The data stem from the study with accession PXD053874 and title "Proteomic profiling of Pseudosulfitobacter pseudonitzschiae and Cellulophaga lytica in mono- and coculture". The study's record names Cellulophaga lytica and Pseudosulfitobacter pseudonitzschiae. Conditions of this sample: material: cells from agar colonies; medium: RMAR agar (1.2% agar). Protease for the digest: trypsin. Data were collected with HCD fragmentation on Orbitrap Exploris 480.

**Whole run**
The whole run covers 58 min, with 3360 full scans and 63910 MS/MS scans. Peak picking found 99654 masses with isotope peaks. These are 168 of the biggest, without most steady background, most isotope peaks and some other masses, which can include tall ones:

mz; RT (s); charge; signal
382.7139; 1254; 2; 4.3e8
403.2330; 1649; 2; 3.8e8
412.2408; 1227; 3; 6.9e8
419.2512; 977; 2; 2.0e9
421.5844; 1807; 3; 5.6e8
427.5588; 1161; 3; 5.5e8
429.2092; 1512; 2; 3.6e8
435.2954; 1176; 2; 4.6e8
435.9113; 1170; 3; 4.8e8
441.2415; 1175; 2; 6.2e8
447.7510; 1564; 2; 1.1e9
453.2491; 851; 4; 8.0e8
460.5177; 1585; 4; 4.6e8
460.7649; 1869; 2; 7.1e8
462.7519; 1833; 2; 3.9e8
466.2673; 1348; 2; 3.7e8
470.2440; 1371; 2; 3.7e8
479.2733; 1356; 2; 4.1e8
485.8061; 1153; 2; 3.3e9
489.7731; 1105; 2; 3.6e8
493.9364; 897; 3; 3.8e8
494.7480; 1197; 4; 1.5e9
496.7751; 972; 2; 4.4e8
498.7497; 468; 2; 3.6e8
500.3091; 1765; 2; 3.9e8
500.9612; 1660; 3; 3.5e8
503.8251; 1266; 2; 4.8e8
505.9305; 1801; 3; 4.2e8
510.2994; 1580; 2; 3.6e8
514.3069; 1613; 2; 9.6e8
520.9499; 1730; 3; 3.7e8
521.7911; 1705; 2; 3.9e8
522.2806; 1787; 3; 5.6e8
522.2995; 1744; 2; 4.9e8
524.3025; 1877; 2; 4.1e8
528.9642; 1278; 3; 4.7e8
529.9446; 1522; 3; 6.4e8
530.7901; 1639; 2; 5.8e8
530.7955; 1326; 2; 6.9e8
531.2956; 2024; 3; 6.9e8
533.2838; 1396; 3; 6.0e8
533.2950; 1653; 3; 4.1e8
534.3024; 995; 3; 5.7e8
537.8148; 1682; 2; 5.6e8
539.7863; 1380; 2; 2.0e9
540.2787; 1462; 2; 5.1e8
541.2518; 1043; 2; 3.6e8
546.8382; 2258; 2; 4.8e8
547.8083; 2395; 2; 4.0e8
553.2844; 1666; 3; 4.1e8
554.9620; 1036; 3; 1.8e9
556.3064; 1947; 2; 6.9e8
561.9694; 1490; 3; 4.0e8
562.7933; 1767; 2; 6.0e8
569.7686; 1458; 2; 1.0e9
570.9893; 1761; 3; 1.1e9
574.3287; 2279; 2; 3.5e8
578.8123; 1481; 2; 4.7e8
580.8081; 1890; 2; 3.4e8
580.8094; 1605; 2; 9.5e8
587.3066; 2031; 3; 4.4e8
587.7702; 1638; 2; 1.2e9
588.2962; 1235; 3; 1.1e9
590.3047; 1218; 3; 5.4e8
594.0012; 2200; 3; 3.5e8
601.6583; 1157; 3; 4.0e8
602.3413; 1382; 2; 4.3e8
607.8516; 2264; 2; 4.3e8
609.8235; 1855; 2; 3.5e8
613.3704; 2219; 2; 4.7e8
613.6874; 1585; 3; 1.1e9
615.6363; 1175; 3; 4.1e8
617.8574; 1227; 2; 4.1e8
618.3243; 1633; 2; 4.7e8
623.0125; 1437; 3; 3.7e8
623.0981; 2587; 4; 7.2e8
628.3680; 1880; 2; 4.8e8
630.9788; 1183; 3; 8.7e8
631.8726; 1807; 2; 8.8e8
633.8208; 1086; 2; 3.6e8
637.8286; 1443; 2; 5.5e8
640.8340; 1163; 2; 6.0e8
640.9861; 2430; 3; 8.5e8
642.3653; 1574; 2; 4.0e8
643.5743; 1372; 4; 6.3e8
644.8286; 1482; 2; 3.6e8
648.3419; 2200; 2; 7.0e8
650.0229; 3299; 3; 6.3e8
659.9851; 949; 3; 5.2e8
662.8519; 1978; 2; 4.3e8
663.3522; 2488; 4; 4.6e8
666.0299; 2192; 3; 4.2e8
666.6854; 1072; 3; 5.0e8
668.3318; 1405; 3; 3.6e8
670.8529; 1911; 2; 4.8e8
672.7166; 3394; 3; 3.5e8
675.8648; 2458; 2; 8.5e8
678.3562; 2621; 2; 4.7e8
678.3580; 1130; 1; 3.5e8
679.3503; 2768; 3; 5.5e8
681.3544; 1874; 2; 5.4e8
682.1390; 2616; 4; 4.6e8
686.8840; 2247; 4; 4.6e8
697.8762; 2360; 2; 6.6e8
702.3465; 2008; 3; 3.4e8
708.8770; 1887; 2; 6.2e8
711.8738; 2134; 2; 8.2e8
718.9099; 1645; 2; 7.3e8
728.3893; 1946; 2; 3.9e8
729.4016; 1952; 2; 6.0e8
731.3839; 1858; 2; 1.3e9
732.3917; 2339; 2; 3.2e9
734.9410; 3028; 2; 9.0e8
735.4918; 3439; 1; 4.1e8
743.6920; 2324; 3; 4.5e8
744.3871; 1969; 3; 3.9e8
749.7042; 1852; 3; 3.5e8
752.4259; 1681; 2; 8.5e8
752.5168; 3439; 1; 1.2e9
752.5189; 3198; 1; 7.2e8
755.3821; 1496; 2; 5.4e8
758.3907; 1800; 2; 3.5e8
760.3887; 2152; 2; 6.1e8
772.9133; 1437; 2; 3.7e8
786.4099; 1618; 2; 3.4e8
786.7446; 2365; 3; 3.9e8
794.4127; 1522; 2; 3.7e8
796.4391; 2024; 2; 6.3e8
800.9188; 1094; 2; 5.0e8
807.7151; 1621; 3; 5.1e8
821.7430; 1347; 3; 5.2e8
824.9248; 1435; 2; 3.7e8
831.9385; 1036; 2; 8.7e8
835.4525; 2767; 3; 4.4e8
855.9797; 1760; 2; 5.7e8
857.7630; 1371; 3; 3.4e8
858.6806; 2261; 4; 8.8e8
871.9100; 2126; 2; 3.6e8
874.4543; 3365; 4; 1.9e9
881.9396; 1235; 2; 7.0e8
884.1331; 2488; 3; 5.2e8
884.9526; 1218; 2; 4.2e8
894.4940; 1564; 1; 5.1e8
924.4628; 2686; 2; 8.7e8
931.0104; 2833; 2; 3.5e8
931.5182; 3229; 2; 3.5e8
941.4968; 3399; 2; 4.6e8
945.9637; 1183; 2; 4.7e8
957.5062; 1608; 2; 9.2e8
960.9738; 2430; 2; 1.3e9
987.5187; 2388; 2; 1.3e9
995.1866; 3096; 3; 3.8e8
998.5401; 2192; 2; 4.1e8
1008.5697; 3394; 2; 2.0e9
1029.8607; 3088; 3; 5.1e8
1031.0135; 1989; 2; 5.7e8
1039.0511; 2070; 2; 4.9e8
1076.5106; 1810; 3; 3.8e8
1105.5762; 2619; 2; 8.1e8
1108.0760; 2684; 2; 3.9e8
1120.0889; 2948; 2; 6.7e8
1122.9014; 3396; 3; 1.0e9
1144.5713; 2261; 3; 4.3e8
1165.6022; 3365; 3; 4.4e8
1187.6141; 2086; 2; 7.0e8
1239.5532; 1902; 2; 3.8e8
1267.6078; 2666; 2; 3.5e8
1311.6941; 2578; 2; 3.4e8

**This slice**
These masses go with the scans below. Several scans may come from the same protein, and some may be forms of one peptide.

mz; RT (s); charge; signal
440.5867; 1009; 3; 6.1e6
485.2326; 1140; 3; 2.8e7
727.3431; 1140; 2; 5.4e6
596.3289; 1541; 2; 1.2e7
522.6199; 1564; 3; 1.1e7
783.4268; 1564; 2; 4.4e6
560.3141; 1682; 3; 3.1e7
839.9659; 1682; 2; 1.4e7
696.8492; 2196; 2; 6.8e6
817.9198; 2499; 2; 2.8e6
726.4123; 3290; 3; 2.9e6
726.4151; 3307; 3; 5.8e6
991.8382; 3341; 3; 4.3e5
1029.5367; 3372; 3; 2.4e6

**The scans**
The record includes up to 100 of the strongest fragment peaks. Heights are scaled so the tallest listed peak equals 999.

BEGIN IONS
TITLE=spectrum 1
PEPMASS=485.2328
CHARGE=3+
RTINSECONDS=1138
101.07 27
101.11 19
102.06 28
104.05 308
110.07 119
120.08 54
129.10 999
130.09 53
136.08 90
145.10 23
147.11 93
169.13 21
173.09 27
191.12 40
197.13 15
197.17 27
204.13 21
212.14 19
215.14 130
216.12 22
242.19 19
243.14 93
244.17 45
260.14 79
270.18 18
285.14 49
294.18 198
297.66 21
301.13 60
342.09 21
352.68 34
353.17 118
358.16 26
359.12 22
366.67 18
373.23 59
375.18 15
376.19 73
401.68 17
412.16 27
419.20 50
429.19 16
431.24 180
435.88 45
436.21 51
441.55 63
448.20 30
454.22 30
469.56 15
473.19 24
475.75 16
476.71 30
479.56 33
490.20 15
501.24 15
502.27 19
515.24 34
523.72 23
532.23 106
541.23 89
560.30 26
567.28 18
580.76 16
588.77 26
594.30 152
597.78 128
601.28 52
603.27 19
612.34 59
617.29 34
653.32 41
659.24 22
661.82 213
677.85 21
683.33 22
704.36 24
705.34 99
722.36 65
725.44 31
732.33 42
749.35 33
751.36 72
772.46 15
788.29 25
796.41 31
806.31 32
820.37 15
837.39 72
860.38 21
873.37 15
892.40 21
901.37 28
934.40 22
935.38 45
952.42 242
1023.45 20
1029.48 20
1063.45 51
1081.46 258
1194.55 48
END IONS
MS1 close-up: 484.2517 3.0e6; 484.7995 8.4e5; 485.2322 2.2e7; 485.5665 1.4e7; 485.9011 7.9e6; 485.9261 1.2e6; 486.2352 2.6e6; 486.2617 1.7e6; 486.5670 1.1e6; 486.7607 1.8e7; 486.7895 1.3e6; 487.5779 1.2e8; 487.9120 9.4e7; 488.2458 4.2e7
Ranking:
- MKIEDDQYHFK | 35%
- MKIDEDQYHFK | 35%
- anything else | 30%
Identified fragments (best match):
129.10	y(1)-H2O
104.05	imm(M)
1081.46	y(8)
952.42	y(7)
661.82	y(10)++
294.18	y(2)
431.24	y(3)
594.30	y(4)
215.14	internal IE-CO
597.78	y(9)++
110.07	imm(H)
353.17	y(5)-NH3++
532.23	y(8)-H2O++
705.34	y(5)-NH3
147.11	y(1)
243.14	internal IE
136.08	imm(Y)
541.23	y(8)++
260.14	b(2)
837.39	y(6)
722.36	y(5)
441.55	y(10)+++
301.13	internal YH
373.23	b(3)
120.08	imm(F)
130.09	y(1)-NH3
1063.45	y(8)-H2O
419.20	y(6)++
285.14	internal HF
1194.55	y(9)
935.38	y(7)-NH3
732.33	b(6)
653.32	y(10)-NH3++
617.29	b(5)
479.56	prec-NH3+++
448.20	internal YHF
476.71	y(7)++
102.06	imm(E)
101.07	imm(Q)
358.16	b(6)-NH3++
588.77	y(9)-H2O++
473.19	internal IEDD
934.40	y(7)-H2O
359.12	internal DDQ
216.12	y(3)++
860.38	b(7)
297.66	y(4)++
1023.45	b(8)
502.27	b(4)
101.11	imm(K)
242.19	internal KI
366.67	b(6)++
580.76	b(9)++
429.19	internal QYH
820.37	y(6)-NH3

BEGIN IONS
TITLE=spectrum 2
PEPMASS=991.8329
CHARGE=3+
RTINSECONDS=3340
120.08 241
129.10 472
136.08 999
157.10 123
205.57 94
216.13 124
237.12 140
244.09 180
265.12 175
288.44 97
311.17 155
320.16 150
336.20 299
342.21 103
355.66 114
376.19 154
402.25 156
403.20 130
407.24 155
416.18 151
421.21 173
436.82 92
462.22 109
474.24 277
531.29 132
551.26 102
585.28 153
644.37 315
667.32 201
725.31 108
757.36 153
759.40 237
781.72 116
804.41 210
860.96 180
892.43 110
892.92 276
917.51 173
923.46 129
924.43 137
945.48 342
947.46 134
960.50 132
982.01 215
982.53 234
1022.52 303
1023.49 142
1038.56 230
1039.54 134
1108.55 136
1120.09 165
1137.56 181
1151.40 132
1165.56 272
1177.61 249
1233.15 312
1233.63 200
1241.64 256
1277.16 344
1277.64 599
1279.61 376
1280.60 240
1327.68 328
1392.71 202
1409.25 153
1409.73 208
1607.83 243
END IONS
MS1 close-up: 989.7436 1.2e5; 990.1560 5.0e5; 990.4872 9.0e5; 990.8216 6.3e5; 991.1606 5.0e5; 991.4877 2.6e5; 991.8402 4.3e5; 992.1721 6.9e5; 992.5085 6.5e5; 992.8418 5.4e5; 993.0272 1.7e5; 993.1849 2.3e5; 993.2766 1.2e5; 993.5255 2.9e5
Ranking:
- GVYTAQDYIEILSKLNGYWDIENLR | 90%
From: Acyl-(Acyl-carrier-protein) desaturase (Celly_1131, F0RFL1)
Identified fragments:
136.08	imm(Y)
1277.64	b(22)-H2O++
129.10	a(2)
1279.61	y(10)
1277.16	y(21)++
945.48	y(7)
1327.68	y(22)++
644.37	y(5)
474.24	b(5)-H2O
1165.56	y(9)
1241.64	y(20)++
1177.61	y(19)++
1607.83	y(13)
759.40	y(6)
1038.56	y(17)++
982.01	y(16)++
804.41	y(13)++
1392.71	y(11)
244.09	internal QD
860.96	y(14)++
265.12	internal YT
917.51	y(15)++
421.21	b(4)
1120.09	y(18)++
402.25	y(3)
416.18	internal TAQD
320.16	b(3)
237.12	internal YT-CO
1108.55	y(8)
531.29	y(4)
403.20	b(4)-H2O
216.13	internal SK
157.10	b(2)

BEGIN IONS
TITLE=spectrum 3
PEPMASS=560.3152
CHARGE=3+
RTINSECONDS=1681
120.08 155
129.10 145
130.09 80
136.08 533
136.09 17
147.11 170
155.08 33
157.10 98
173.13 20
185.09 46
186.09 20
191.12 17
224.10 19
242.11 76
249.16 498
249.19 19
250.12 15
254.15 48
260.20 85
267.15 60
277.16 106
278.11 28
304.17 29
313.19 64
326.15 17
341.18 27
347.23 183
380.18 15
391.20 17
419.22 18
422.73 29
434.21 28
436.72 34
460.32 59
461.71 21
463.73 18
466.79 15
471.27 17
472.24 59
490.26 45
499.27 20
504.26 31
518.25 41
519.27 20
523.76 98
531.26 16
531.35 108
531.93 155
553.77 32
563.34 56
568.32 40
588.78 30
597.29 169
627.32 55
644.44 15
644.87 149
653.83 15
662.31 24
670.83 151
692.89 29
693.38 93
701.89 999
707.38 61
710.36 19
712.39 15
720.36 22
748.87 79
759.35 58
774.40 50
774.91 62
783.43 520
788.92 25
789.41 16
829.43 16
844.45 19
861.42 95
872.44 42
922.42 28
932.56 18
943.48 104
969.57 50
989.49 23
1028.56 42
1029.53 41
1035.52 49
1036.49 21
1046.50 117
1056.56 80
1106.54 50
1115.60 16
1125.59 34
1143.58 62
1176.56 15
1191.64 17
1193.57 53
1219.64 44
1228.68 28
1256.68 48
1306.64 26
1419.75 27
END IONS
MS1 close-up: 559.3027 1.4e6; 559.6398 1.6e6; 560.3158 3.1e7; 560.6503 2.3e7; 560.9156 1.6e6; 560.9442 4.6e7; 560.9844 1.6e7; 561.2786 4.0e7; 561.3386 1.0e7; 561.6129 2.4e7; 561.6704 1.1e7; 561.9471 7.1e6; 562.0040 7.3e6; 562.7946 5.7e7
Ranking:
- LYNYRPNNIAISLK | 99%
From: Transcriptional regulator, LacI family (Celly_0843, F0RCY8)
Identified fragments:
701.89	y(12)++
136.08	imm(Y)
783.43	y(13)++
249.16	a(2)
347.23	y(3)
147.11	y(1)
644.87	y(11)++
129.10	y(1)-H2O
531.35	y(5)
277.16	b(2)
693.38	y(12)-NH3++
260.20	y(2)
130.09	y(1)-NH3
774.91	y(13)-NH3++
460.32	y(4)
563.34	y(10)++
969.57	y(9)
1035.52	b(8)
1219.64	b(10)
518.25	b(8)++
692.89	y(12)-H2O++
278.11	internal YN
434.21	internal NYR
1419.75	b(12)
710.36	b(5)
391.20	b(3)
789.41	b(6)-H2O
250.12	internal YN-CO
644.44	y(6)
Apparently also in the isolation window: SPGVFFGQSFHANGTK (3+), giving b(2) 185.09, b(3) 242.11, b(4) 341.18, y(4) 419.22, y(5) 490.26, y(6) 627.32, y(8) 861.42, y(9) 989.49, y(10) 1046.50, y(11) 1193.57

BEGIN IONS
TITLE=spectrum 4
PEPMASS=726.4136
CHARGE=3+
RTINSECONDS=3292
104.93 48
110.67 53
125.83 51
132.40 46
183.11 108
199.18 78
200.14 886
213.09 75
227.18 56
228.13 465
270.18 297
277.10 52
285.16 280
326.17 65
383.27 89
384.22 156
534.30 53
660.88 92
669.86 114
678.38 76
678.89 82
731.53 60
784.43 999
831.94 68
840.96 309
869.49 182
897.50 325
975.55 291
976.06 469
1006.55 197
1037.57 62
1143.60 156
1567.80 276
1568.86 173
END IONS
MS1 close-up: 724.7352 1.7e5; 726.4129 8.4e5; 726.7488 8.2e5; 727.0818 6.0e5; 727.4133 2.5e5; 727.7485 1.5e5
Ranking:
- NIGVIIPDIVHHFFTTVVR | 99%
From: Transcriptional regulator, LacI family (Celly_0843, F0RCY8)
Identified fragments:
784.43	y(13)++
200.14	a(2)
976.06	y(17)++ 13C
228.13	b(2)
897.50	y(15)++
840.96	y(14)++
270.18	internal IGV
975.55	y(17)++
285.16	b(3)
1006.55	y(8)
869.49	y(7)
384.22	b(4)
1143.60	y(9)
669.86	y(11)-NH3++
383.27	internal IGVI
199.18	internal II-CO
678.38	y(11)++
213.09	internal PD
831.94	y(14)-H2O++
227.18	internal II

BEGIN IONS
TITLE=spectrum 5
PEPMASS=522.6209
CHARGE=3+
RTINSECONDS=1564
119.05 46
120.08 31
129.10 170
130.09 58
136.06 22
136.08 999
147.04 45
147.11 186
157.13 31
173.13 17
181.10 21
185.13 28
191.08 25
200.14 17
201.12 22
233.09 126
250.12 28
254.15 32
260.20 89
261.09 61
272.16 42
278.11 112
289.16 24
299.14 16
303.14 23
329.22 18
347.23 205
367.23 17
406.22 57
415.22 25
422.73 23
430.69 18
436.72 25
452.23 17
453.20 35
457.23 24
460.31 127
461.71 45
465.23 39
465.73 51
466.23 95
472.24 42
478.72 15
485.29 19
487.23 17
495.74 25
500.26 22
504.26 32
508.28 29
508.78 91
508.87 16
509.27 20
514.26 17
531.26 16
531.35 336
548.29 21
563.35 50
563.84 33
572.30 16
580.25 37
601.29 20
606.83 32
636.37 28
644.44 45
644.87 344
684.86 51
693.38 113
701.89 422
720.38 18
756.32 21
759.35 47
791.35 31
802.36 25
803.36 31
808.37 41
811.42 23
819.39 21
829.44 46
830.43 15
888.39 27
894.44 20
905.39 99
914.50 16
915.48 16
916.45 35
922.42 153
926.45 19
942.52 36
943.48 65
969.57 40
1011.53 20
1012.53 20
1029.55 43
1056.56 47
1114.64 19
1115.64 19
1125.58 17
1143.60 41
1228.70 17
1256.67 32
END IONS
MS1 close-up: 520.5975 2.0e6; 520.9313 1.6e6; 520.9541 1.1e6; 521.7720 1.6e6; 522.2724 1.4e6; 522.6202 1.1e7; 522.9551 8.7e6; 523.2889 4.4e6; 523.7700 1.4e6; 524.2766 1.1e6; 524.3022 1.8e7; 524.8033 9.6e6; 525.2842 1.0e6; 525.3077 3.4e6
Compared with scan 3, the neutral mass is about 113.08 Da lighter. Shared peaks include that scan's y(3), y(4), y(5), y(6), y(9), y(10)++, y(11)++ and y(12)++. Shifted by that mass, divided by the ion's charge: that scan's b(3) to 278.11 (b(2) here), b(8) to 922.42 (b(7) here), b(8)++ to 461.71 (b(7)++ here).
Ranking:
- YNYRPNNIAISLK | 99%
From: Transcriptional regulator, LacI family (Celly_0843, F0RCY8)
Identified fragments:
136.08	imm(Y)
701.89	y(12)++
644.87	y(11)++
531.35	y(5)
347.23	y(3)
147.11	y(1)
129.10	y(1)-H2O
922.42	b(7)
460.31	y(4)
693.38	y(12)-NH3++
278.11	b(2)
905.39	b(7)-NH3
260.20	y(2)
261.09	b(2)-NH3
130.09	y(1)-NH3
563.35	y(10)++
461.71	b(7)++
644.44	y(6)
272.16	internal AIS
808.37	b(6)
969.57	y(9)
580.25	b(4)-NH3
453.20	b(7)-NH3++
254.15	internal AIS-H2O
791.35	b(6)-NH3
157.13	internal IA-CO
636.37	y(11)-NH3++
250.12	a(2)
185.13	internal IA
201.12	internal IS
485.29	y(9)++
329.22	y(3)-H2O
173.13	internal IS-CO
531.26	internal NYRP
299.14	b(4)++

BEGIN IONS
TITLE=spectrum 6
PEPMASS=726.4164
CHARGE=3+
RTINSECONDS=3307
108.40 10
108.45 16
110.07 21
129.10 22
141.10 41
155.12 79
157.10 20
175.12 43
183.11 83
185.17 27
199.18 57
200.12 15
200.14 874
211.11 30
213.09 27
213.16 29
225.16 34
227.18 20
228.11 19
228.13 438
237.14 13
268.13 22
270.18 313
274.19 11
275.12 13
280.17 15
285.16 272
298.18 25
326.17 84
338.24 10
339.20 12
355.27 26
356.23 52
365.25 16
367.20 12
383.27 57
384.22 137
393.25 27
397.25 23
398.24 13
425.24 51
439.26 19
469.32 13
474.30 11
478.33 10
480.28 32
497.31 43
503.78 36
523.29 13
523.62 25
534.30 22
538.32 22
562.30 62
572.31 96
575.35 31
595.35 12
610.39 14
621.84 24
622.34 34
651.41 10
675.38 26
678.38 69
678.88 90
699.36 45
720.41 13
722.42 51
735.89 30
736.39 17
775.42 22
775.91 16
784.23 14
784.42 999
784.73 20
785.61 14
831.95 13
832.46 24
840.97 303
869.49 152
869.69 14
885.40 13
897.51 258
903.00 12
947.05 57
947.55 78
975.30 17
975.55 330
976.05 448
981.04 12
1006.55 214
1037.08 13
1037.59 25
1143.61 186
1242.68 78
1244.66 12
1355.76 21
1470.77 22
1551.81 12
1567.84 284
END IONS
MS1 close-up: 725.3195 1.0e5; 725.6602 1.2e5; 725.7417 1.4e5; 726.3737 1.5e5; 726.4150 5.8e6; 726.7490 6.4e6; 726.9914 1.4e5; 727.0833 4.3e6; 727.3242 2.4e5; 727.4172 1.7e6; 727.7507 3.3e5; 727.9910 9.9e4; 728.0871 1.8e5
Same precursor as scan 4 and at about the same time. Recurring here: scan 4's y(7), y(8), y(9), y(11)++, y(13)++, y(14)++, y(15)++ and y(17)++.
Ranking:
- NIGVIIPDIVHHFFTTVVR | 99%
From: Transcriptional regulator, LacI family (Celly_0843, F0RCY8)
Identified fragments:
784.42	y(13)++
200.14	a(2)
976.05	y(17)++ 13C
228.13	b(2)
975.55	y(17)++
270.18	internal IGV
840.97	y(14)++
1567.84	y(13)
285.16	b(3)
897.51	y(15)++
1006.55	y(8)
1143.61	y(9)
869.49	y(7)
384.22	b(4)
572.31	y(9)++
678.88	y(11)++ 13C
326.17	internal IPD
947.55	y(16)++ 13C
1242.68	y(10)
678.38	y(11)++
562.30	internal PDIVH
947.05	y(16)++
383.27	internal IGVI
199.18	internal II-CO
356.23	y(3)-NH3
722.42	y(6)
425.24	internal PDIV
699.36	internal PDIVHH
175.12	y(1)
497.31	b(5)
503.78	y(8)++
622.34	y(10)++ 13C
480.28	b(5)-NH3
575.35	y(5)
211.11	b(2)-NH3
735.89	y(12)++
213.16	internal VI
185.17	internal VI-CO
213.09	internal PD
621.84	y(10)++
832.46	y(14)-NH3++
268.13	b(3)-NH3
129.10	internal GV-CO
1470.77	y(12)
775.42	y(13)-H2O++
1355.76	y(11)
110.07	imm(H)
227.18	internal II
157.10	internal GV
439.26	internal IIPD
775.91	y(13)-NH3++
610.39	b(6)
720.41	prec-H2O+++
469.32	a(5)
275.12	internal HH
831.95	y(14)-H2O++
237.14	internal VH
367.20	b(4)-NH3
474.30	y(4)
274.19	y(2)

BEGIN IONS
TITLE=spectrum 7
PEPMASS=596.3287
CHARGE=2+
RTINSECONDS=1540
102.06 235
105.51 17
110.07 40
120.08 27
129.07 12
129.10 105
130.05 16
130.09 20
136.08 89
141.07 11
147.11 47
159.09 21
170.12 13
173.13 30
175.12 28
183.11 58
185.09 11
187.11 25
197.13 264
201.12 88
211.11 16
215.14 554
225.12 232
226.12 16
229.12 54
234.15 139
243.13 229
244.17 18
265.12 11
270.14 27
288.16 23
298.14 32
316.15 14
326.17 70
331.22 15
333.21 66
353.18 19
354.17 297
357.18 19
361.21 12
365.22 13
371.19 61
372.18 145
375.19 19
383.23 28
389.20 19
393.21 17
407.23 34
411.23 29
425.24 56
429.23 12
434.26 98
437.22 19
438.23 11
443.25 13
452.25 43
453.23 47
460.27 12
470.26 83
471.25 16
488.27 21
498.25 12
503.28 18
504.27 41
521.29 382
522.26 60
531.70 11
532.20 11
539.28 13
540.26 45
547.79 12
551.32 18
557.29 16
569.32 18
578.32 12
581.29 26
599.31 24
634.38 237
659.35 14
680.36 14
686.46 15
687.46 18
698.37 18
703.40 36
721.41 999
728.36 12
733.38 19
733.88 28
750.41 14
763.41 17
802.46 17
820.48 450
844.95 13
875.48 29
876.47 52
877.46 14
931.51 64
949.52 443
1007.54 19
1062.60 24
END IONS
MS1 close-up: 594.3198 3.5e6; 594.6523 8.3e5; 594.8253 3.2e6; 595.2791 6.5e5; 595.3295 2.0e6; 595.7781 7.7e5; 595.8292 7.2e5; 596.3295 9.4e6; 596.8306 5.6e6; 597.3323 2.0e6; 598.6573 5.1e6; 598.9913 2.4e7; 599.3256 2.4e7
Ranking:
- ELEVSISTVSK | 99%
From: Transcriptional regulator, LacI family (Celly_0843, F0RCY8)
Identified fragments:
721.41	y(7)
215.14	a(2)
820.48	y(8)
949.52	y(9)
521.29	y(5)
354.17	b(3)-H2O
634.38	y(6)
102.06	a(1)
225.12	b(2)-H2O
243.13	b(2)
372.18	b(3)
234.15	y(2)
129.10	y(1)-H2O
434.26	y(4)
201.12	internal SI
333.21	y(3)
931.51	y(9)-H2O
183.11	internal SI-H2O
229.12	internal EV
147.11	y(1)
453.23	b(4)-H2O
540.26	b(5)-H2O
504.27	y(5)-NH3
703.40	y(7)-H2O
298.14	internal EVS-H2O
173.13	internal SI-CO
270.14	internal SIS-H2O
187.11	internal VS
1062.60	y(10)
288.16	internal SIS
130.09	y(1)-NH3
375.19	internal STVS
389.20	internal SIST
503.28	y(5)-H2O
802.46	y(8)-H2O
226.12	b(2)-H2O 13C
211.11	internal EV-H2O
316.15	internal EVS
429.23	internal LEVS
361.21	y(7)++

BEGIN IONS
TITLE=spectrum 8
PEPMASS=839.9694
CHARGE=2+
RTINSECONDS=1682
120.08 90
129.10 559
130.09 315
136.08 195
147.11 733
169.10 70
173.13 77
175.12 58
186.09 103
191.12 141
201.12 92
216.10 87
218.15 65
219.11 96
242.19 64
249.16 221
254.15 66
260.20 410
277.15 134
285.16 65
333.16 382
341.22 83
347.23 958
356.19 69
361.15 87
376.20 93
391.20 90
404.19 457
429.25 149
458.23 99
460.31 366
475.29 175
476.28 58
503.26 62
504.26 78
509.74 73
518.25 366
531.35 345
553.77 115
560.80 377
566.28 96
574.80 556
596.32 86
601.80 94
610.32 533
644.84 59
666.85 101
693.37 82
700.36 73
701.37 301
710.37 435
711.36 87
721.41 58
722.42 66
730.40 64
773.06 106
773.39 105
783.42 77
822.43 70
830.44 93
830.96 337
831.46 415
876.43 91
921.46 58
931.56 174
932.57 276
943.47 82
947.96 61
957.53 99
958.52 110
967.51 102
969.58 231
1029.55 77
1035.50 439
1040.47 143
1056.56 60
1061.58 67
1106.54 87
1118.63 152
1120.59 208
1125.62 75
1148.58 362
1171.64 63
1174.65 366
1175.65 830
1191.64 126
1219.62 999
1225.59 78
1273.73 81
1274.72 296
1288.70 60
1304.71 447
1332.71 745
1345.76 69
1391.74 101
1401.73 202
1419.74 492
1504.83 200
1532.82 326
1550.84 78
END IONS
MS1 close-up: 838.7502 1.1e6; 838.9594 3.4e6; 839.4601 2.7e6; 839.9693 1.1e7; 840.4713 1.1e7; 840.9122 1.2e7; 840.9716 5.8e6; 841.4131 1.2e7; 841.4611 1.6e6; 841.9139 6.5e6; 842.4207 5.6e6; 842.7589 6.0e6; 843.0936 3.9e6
Same neutral mass as scan 3, in a different charge state and at about the same time. Recurring here: that scan's b(12), y(1), y(2), y(3), y(4), y(5), y(9) and y(13)++.
Ranking:
- LYNYRPNNIAISLK | 99%
From: Transcriptional regulator, LacI family (Celly_0843, F0RCY8)
Identified fragments:
1219.62	b(10)
347.23	y(3)
1332.71	b(11)
147.11	y(1)
129.10	y(1)-H2O
574.80	b(9)++
610.32	b(10)++
1419.74	b(12)
1304.71	a(11)
1035.50	b(8)
710.37	b(5)
831.46	prec-NH3++
260.20	y(2)
518.25	b(8)++
460.31	y(4)
1148.58	b(9)
531.35	y(5)
830.96	prec-H2O++
1532.82	b(13)
130.09	y(1)-NH3
701.37	b(12)-H2O++
969.58	y(9)
249.16	a(2)
1120.59	a(9)
1401.73	b(12)-H2O
1504.83	a(13)
136.08	imm(Y)
277.15	b(2)
1191.64	a(10)
1391.74	a(12)
666.85	b(11)++
566.28	b(9)-NH3++
601.80	b(10)-NH3++
201.12	internal IS
783.42	y(13)++
173.13	internal IS-CO
509.74	b(8)-NH3++
242.19	y(2)-H2O
476.28	y(9)-H2O++
921.46	b(7)
Apparently also in the isolation window: AFNAVGGEPIFVKEAK (2+), giving y(2) 218.15, b(2) 219.11, b(3) 333.16, b(4) 404.19, y(4) 475.29, b(5) 503.26, y(8) 931.56, y(11) 1174.65

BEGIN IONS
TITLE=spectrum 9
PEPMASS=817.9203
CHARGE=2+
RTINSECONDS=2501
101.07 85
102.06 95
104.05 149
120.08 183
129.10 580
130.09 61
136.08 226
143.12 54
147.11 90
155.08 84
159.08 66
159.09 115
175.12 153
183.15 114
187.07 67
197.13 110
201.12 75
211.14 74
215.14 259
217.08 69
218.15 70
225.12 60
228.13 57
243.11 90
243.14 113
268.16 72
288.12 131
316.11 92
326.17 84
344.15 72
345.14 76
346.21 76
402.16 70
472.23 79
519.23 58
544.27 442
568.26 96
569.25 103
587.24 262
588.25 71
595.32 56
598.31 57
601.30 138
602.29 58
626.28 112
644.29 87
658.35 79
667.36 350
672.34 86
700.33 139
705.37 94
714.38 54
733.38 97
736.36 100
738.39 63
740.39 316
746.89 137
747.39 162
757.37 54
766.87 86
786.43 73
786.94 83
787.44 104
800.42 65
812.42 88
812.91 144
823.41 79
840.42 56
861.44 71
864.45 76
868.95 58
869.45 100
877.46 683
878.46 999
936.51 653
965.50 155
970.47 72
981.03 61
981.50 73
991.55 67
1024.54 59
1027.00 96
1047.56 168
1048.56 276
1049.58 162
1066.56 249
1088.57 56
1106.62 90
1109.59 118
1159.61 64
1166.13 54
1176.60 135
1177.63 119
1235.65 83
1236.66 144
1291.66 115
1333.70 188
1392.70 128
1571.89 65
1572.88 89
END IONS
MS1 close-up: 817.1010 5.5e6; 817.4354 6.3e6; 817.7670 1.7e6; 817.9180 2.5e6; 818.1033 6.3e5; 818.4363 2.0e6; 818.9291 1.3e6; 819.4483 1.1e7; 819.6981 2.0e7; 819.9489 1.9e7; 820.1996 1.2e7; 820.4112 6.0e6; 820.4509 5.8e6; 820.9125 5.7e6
Ranking:
- EITDQGIPLVMFDR as its M+1 isotope | 75%
- anything else | 25%
From: Transcriptional regulator, LacI family (Celly_0843, F0RCY8), if the peptide is right
Identified fragments:
878.46	y(7) 13C
877.46	y(7)
1048.56	b(10)-H2O
215.14	a(2)
1066.56	b(10)
120.08	imm(F)
1047.56	y(9)
175.12	y(1)
104.05	imm(M)
243.14	b(2)
626.28	b(6)-H2O
569.25	b(5)-H2O
568.26	y(4)
102.06	a(1)
644.29	b(6)
101.07	imm(Q)
326.17	b(3)-H2O
345.14	internal TDQ
268.16	internal GIP
402.16	internal TDQG
225.12	b(2)-H2O
757.37	b(7)

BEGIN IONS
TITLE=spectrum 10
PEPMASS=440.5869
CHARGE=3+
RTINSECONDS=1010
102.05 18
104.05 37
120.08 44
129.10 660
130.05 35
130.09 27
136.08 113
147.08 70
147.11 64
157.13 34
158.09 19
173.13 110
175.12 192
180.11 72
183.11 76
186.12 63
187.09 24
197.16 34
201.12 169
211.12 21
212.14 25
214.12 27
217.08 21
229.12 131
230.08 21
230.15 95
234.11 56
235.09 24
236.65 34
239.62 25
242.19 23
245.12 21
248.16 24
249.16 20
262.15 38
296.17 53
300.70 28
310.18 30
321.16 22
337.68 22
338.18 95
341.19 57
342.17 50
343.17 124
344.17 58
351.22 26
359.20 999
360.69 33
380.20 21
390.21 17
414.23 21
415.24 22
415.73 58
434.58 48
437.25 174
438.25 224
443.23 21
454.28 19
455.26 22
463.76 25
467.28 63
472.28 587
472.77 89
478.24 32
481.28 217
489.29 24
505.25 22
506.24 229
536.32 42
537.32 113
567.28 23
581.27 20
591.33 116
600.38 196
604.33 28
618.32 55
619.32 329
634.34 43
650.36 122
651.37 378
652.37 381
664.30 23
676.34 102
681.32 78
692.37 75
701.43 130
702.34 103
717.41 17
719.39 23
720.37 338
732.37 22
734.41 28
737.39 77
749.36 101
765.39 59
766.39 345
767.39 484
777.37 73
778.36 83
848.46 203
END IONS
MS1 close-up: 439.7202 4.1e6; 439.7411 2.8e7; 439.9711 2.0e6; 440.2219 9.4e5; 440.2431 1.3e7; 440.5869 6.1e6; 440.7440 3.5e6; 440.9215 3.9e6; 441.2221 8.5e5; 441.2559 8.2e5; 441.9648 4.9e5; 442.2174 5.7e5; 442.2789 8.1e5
Ranking:
- ARDYLTKLPSR | 99%
From: Acyl-(Acyl-carrier-protein) desaturase (Celly_1131, F0RFL1)
Identified fragments:
359.20	y(3)
472.28	y(4)
720.37	b(6)
619.32	b(5)
506.24	b(4)
481.28	b(8)++
848.46	b(7)
600.38	y(5)
175.12	y(1)
701.43	y(6)
591.33	a(5)
136.08	imm(Y)
230.15	internal TK
692.37	a(6)
180.11	y(3)++
415.73	b(7)-H2O++
341.19	y(3)-H2O
342.17	y(3)-NH3
434.58	prec-H2O+++
262.15	y(2)
236.65	y(4)++
360.69	b(6)++
478.24	a(4)
300.70	y(5)++
351.22	y(6)++
212.14	internal TK-H2O
489.29	y(8)++
242.19	internal KL
455.26	y(4)-NH3
245.12	y(2)-NH3
211.12	b(2)-NH3
158.09	y(1)-NH3
454.28	y(4)-H2O
Apparently also in the isolation window: LDNVVYR (2+), giving b(2) 229.12, y(2) 338.18, y(3) 437.25, y(4) 536.32, y(5) 650.36, y(6) 765.39

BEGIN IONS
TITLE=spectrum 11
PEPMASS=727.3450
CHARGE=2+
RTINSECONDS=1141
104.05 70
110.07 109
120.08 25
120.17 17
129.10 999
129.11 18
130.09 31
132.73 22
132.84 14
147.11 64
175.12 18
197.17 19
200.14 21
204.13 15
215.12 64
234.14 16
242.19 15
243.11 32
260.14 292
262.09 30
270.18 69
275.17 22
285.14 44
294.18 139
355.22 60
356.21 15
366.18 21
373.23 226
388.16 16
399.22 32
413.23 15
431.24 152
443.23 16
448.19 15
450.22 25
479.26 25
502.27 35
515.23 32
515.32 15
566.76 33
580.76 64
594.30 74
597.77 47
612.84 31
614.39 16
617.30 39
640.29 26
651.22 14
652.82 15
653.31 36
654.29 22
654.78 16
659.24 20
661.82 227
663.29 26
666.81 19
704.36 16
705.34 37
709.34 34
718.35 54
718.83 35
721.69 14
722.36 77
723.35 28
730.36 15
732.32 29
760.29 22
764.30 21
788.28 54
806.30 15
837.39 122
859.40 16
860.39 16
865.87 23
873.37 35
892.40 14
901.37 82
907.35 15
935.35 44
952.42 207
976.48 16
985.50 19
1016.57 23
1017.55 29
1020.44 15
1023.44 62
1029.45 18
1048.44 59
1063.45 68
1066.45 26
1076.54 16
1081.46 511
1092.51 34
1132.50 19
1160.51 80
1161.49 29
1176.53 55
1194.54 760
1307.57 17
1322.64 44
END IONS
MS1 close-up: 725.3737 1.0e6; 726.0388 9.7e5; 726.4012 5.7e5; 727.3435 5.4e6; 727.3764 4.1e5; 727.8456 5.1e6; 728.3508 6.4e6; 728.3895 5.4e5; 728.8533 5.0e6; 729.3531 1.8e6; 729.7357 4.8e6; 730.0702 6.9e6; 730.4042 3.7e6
Ranking:
- MKIEDDQYHFK | 50%
- MKIDEDQYHFK | 25%
- anything else | 25%
Identified fragments (best match):
129.10	y(1)-H2O
1194.54	y(9)
1081.46	y(8)
260.14	b(2)
661.82	y(10)++
373.23	b(3)
952.42	y(7)
431.24	y(3)
294.18	y(2)
837.39	y(6)
110.07	imm(H)
1160.51	b(9)
722.36	y(5)
594.30	y(4)
104.05	imm(M)
1063.45	y(8)-H2O
147.11	y(1)
580.76	b(9)++
1023.44	b(8)
355.22	b(3)-H2O
1176.53	y(9)-H2O
597.77	y(9)++
1322.64	y(10)
285.14	internal HF
617.30	b(5)
705.34	y(5)-NH3
653.31	y(10)-NH3++
718.83	prec-NH3++
502.27	b(4)
130.09	y(1)-NH3
732.32	b(6)
120.08	imm(F)
654.29	b(10)++
1132.50	a(9)
1307.57	b(10)
860.39	b(7)
413.23	y(3)-H2O
242.19	internal KI
652.82	y(10)-H2O++

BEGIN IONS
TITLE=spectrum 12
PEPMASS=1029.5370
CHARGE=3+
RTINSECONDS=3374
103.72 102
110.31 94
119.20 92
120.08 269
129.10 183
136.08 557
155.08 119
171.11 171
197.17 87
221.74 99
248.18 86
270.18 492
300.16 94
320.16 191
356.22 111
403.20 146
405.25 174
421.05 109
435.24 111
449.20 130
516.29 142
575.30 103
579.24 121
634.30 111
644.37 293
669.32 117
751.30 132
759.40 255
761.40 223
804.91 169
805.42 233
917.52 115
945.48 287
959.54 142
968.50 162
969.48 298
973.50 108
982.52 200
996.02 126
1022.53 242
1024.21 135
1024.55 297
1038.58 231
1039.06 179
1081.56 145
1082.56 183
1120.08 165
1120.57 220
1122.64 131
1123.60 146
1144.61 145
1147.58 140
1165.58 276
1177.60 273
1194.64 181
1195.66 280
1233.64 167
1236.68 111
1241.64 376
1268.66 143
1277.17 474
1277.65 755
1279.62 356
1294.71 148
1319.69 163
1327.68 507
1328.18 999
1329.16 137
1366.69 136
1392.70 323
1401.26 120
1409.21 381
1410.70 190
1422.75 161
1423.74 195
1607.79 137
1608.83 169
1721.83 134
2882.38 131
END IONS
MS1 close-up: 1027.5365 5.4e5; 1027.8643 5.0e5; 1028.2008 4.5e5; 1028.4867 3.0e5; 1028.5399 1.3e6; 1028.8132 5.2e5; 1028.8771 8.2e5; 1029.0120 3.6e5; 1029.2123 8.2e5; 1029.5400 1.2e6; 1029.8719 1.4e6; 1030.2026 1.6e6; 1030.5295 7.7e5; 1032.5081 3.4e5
Relative to scan 2, the neutral mass is about 113.11 Da heavier. The peaks in common include that scan's y(10), y(11), y(17)++, y(18)++, y(19)++, y(20)++, y(21)++ and y(22)++.
Ranking:
- LGVYTAQDYIEILSKLNGYWDIENLR | 99%
From: Acyl-(Acyl-carrier-protein) desaturase (Celly_1131, F0RFL1)
Identified fragments:
1328.18	y(22)++ 13C
136.08	imm(Y)
1327.68	y(22)++
270.18	b(3)
1277.17	y(21)++
1409.21	y(23)++
1241.64	y(20)++
1279.62	y(10)
1392.70	y(11)
644.37	y(5)
945.48	y(7)
1165.58	y(9)
1177.60	y(19)++
759.40	y(6)
1038.58	y(17)++
320.16	internal GVY
171.11	b(2)
1120.08	y(18)++
1268.66	y(21)-NH3++
516.29	b(5)-H2O
1607.79	y(13)
1366.69	b(12)
356.22	internal IEI
973.50	y(16)-NH3++

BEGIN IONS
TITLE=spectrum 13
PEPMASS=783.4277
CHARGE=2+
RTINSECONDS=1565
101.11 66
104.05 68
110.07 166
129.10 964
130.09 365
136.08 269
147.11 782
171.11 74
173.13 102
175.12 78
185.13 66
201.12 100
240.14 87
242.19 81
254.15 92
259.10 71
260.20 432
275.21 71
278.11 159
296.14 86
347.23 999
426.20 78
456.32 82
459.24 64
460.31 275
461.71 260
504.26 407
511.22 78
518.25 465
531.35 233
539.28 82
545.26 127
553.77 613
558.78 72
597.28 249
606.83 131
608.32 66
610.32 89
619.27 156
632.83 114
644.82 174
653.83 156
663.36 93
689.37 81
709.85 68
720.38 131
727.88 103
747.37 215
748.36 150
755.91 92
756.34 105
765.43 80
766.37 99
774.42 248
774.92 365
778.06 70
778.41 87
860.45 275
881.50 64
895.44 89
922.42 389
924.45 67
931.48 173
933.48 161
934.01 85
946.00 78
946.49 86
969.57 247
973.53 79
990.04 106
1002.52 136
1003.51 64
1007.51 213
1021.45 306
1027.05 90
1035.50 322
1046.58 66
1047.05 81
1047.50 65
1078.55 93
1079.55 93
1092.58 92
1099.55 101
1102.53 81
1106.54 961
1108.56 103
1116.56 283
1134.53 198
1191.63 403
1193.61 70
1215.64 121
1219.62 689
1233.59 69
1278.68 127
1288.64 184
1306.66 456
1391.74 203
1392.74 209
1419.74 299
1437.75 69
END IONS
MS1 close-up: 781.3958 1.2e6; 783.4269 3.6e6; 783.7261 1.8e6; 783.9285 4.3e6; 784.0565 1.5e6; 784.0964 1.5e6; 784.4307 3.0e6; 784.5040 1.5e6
The same neutral mass as scan 5, at another charge and at about the same time. Recurring here: that scan's b(7), b(7)++, y(1), y(2), y(3), y(4), y(5) and y(9).
Ranking:
- YNYRPNNIAISLK | 99%
From: Transcriptional regulator, LacI family (Celly_0843, F0RCY8)
Identified fragments:
347.23	y(3)
129.10	y(1)-H2O
1106.54	b(9)
147.11	y(1)
1219.62	b(10)
553.77	b(9)++
518.25	b(8)++
1306.66	b(11)
260.20	y(2)
1191.63	a(10)
922.42	b(7)
774.92	prec-NH3++
130.09	y(1)-NH3
1035.50	b(8)
1419.74	b(12)
460.31	y(4)
136.08	imm(Y)
461.71	b(7)++
597.28	b(4)
774.42	prec-H2O++
969.57	y(9)
531.35	y(5)
1007.51	a(8)
1392.74	a(12) 13C
1391.74	a(12)
1288.64	b(11)-H2O
644.82	b(11)-H2O++
278.11	b(2)
653.83	b(11)++
545.26	b(9)-NH3++
173.13	internal IS-CO
201.12	internal IS
1079.55	a(9) 13C
1078.55	a(9)
610.32	b(10)++
242.19	y(2)-H2O
101.11	imm(K)
185.13	internal IA

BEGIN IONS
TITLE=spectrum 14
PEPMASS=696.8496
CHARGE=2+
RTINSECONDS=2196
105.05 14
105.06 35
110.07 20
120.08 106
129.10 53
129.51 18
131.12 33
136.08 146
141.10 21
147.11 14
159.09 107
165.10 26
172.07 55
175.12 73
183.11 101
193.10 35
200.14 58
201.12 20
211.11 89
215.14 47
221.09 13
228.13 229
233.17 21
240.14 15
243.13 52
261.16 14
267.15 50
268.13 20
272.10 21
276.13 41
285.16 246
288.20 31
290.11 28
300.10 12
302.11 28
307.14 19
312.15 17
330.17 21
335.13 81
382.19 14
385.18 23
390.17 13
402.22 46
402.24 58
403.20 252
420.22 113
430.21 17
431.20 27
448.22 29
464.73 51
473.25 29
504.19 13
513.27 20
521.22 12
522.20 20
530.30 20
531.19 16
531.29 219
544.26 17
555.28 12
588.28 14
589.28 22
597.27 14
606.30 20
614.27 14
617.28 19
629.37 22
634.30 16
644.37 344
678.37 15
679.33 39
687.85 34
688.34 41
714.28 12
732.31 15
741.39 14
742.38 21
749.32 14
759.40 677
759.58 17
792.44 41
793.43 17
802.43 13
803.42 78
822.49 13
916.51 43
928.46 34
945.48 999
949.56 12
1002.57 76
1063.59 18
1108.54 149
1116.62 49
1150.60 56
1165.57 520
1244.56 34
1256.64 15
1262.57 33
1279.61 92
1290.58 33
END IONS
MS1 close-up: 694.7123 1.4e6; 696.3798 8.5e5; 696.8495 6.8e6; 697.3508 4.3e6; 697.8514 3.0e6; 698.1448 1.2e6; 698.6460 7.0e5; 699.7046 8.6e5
Against scan 2, this peptide measures about 1580.79 Da lighter. Recurring here: scan 2's y(3), y(4), y(5), y(6), y(7), y(8), y(9) and y(10).
Ranking:
- LNGYWDIENLR | 99%
From: Acyl-(Acyl-carrier-protein) desaturase (Celly_1131, F0RFL1)
Identified fragments:
945.48	y(7)
759.40	y(6)
1165.57	y(9)
644.37	y(5)
285.16	b(3)
228.13	b(2)
531.29	y(4)
1108.54	y(8)
136.08	imm(Y)
420.22	a(4)
159.09	imm(W)
1279.61	y(10)
211.11	b(2)-NH3
335.13	internal NGY
175.12	y(1)
402.24	y(3)
200.14	a(2)
172.07	internal NG
243.13	internal IE
464.73	y(7)-NH3++
267.15	b(3)-H2O
215.14	internal IE-CO
688.34	prec-NH3++
193.10	internal GY-CO
687.85	prec-H2O++
928.46	y(7)-NH3
1262.57	y(10)-NH3
288.20	y(2)
448.22	b(4)
473.25	y(7)++
302.11	internal WD
431.20	b(4)-NH3
742.38	y(6)-NH3
606.30	a(5)
513.27	y(4)-H2O
268.13	b(3)-NH3
522.20	internal GYWD
617.28	b(5)-NH3
430.21	b(4)-H2O
634.30	b(5)
732.31	b(6)-NH3
741.39	y(6)-H2O
749.32	b(6)
221.09	internal GY
521.22	internal NGYW

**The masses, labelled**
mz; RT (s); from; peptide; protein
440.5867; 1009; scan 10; ARDYLTKLPSR; Acyl-(Acyl-carrier-protein) desaturase (F0RFL1)
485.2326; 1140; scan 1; MKIEDDQYHFK (only a guess); -
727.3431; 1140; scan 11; MKIEDDQYHFK (only a guess); -
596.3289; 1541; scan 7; ELEVSISTVSK; Transcriptional regulator, LacI family (F0RCY8)
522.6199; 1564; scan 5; YNYRPNNIAISLK; Transcriptional regulator, LacI family (F0RCY8)
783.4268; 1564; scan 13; YNYRPNNIAISLK; Transcriptional regulator, LacI family (F0RCY8)
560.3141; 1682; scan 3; LYNYRPNNIAISLK; Transcriptional regulator, LacI family (F0RCY8)
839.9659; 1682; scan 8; LYNYRPNNIAISLK; Transcriptional regulator, LacI family (F0RCY8)
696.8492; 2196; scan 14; LNGYWDIENLR; Acyl-(Acyl-carrier-protein) desaturase (F0RFL1)
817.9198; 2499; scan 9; EITDQGIPLVMFDR as its M+1 isotope (uncertain); Transcriptional regulator, LacI family (F0RCY8), if the peptide is right
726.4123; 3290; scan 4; NIGVIIPDIVHHFFTTVVR; Transcriptional regulator, LacI family (F0RCY8)
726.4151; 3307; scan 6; NIGVIIPDIVHHFFTTVVR; Transcriptional regulator, LacI family (F0RCY8)
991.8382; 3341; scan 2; GVYTAQDYIEILSKLNGYWDIENLR; Acyl-(Acyl-carrier-protein) desaturase (F0RFL1)
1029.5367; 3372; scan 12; LGVYTAQDYIEILSKLNGYWDIENLR; Acyl-(Acyl-carrier-protein) desaturase (F0RFL1)

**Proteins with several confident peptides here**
- Scans 2, 10, 12 and 14: 4 peptides of Acyl-(Acyl-carrier-protein) desaturase (Celly_1131, F0RFL1). These scans cover residues 261-286 and 295-305 of its 331 residues.
- Scans 3, 4, 5, 6, 7, 8 and 13: 4 peptides of Transcriptional regulator, LacI family (Celly_0843, F0RCY8). These scans cover residues 13-23, 45-58 and 64-82 of its 339 residues. Scan 9 may belong here too.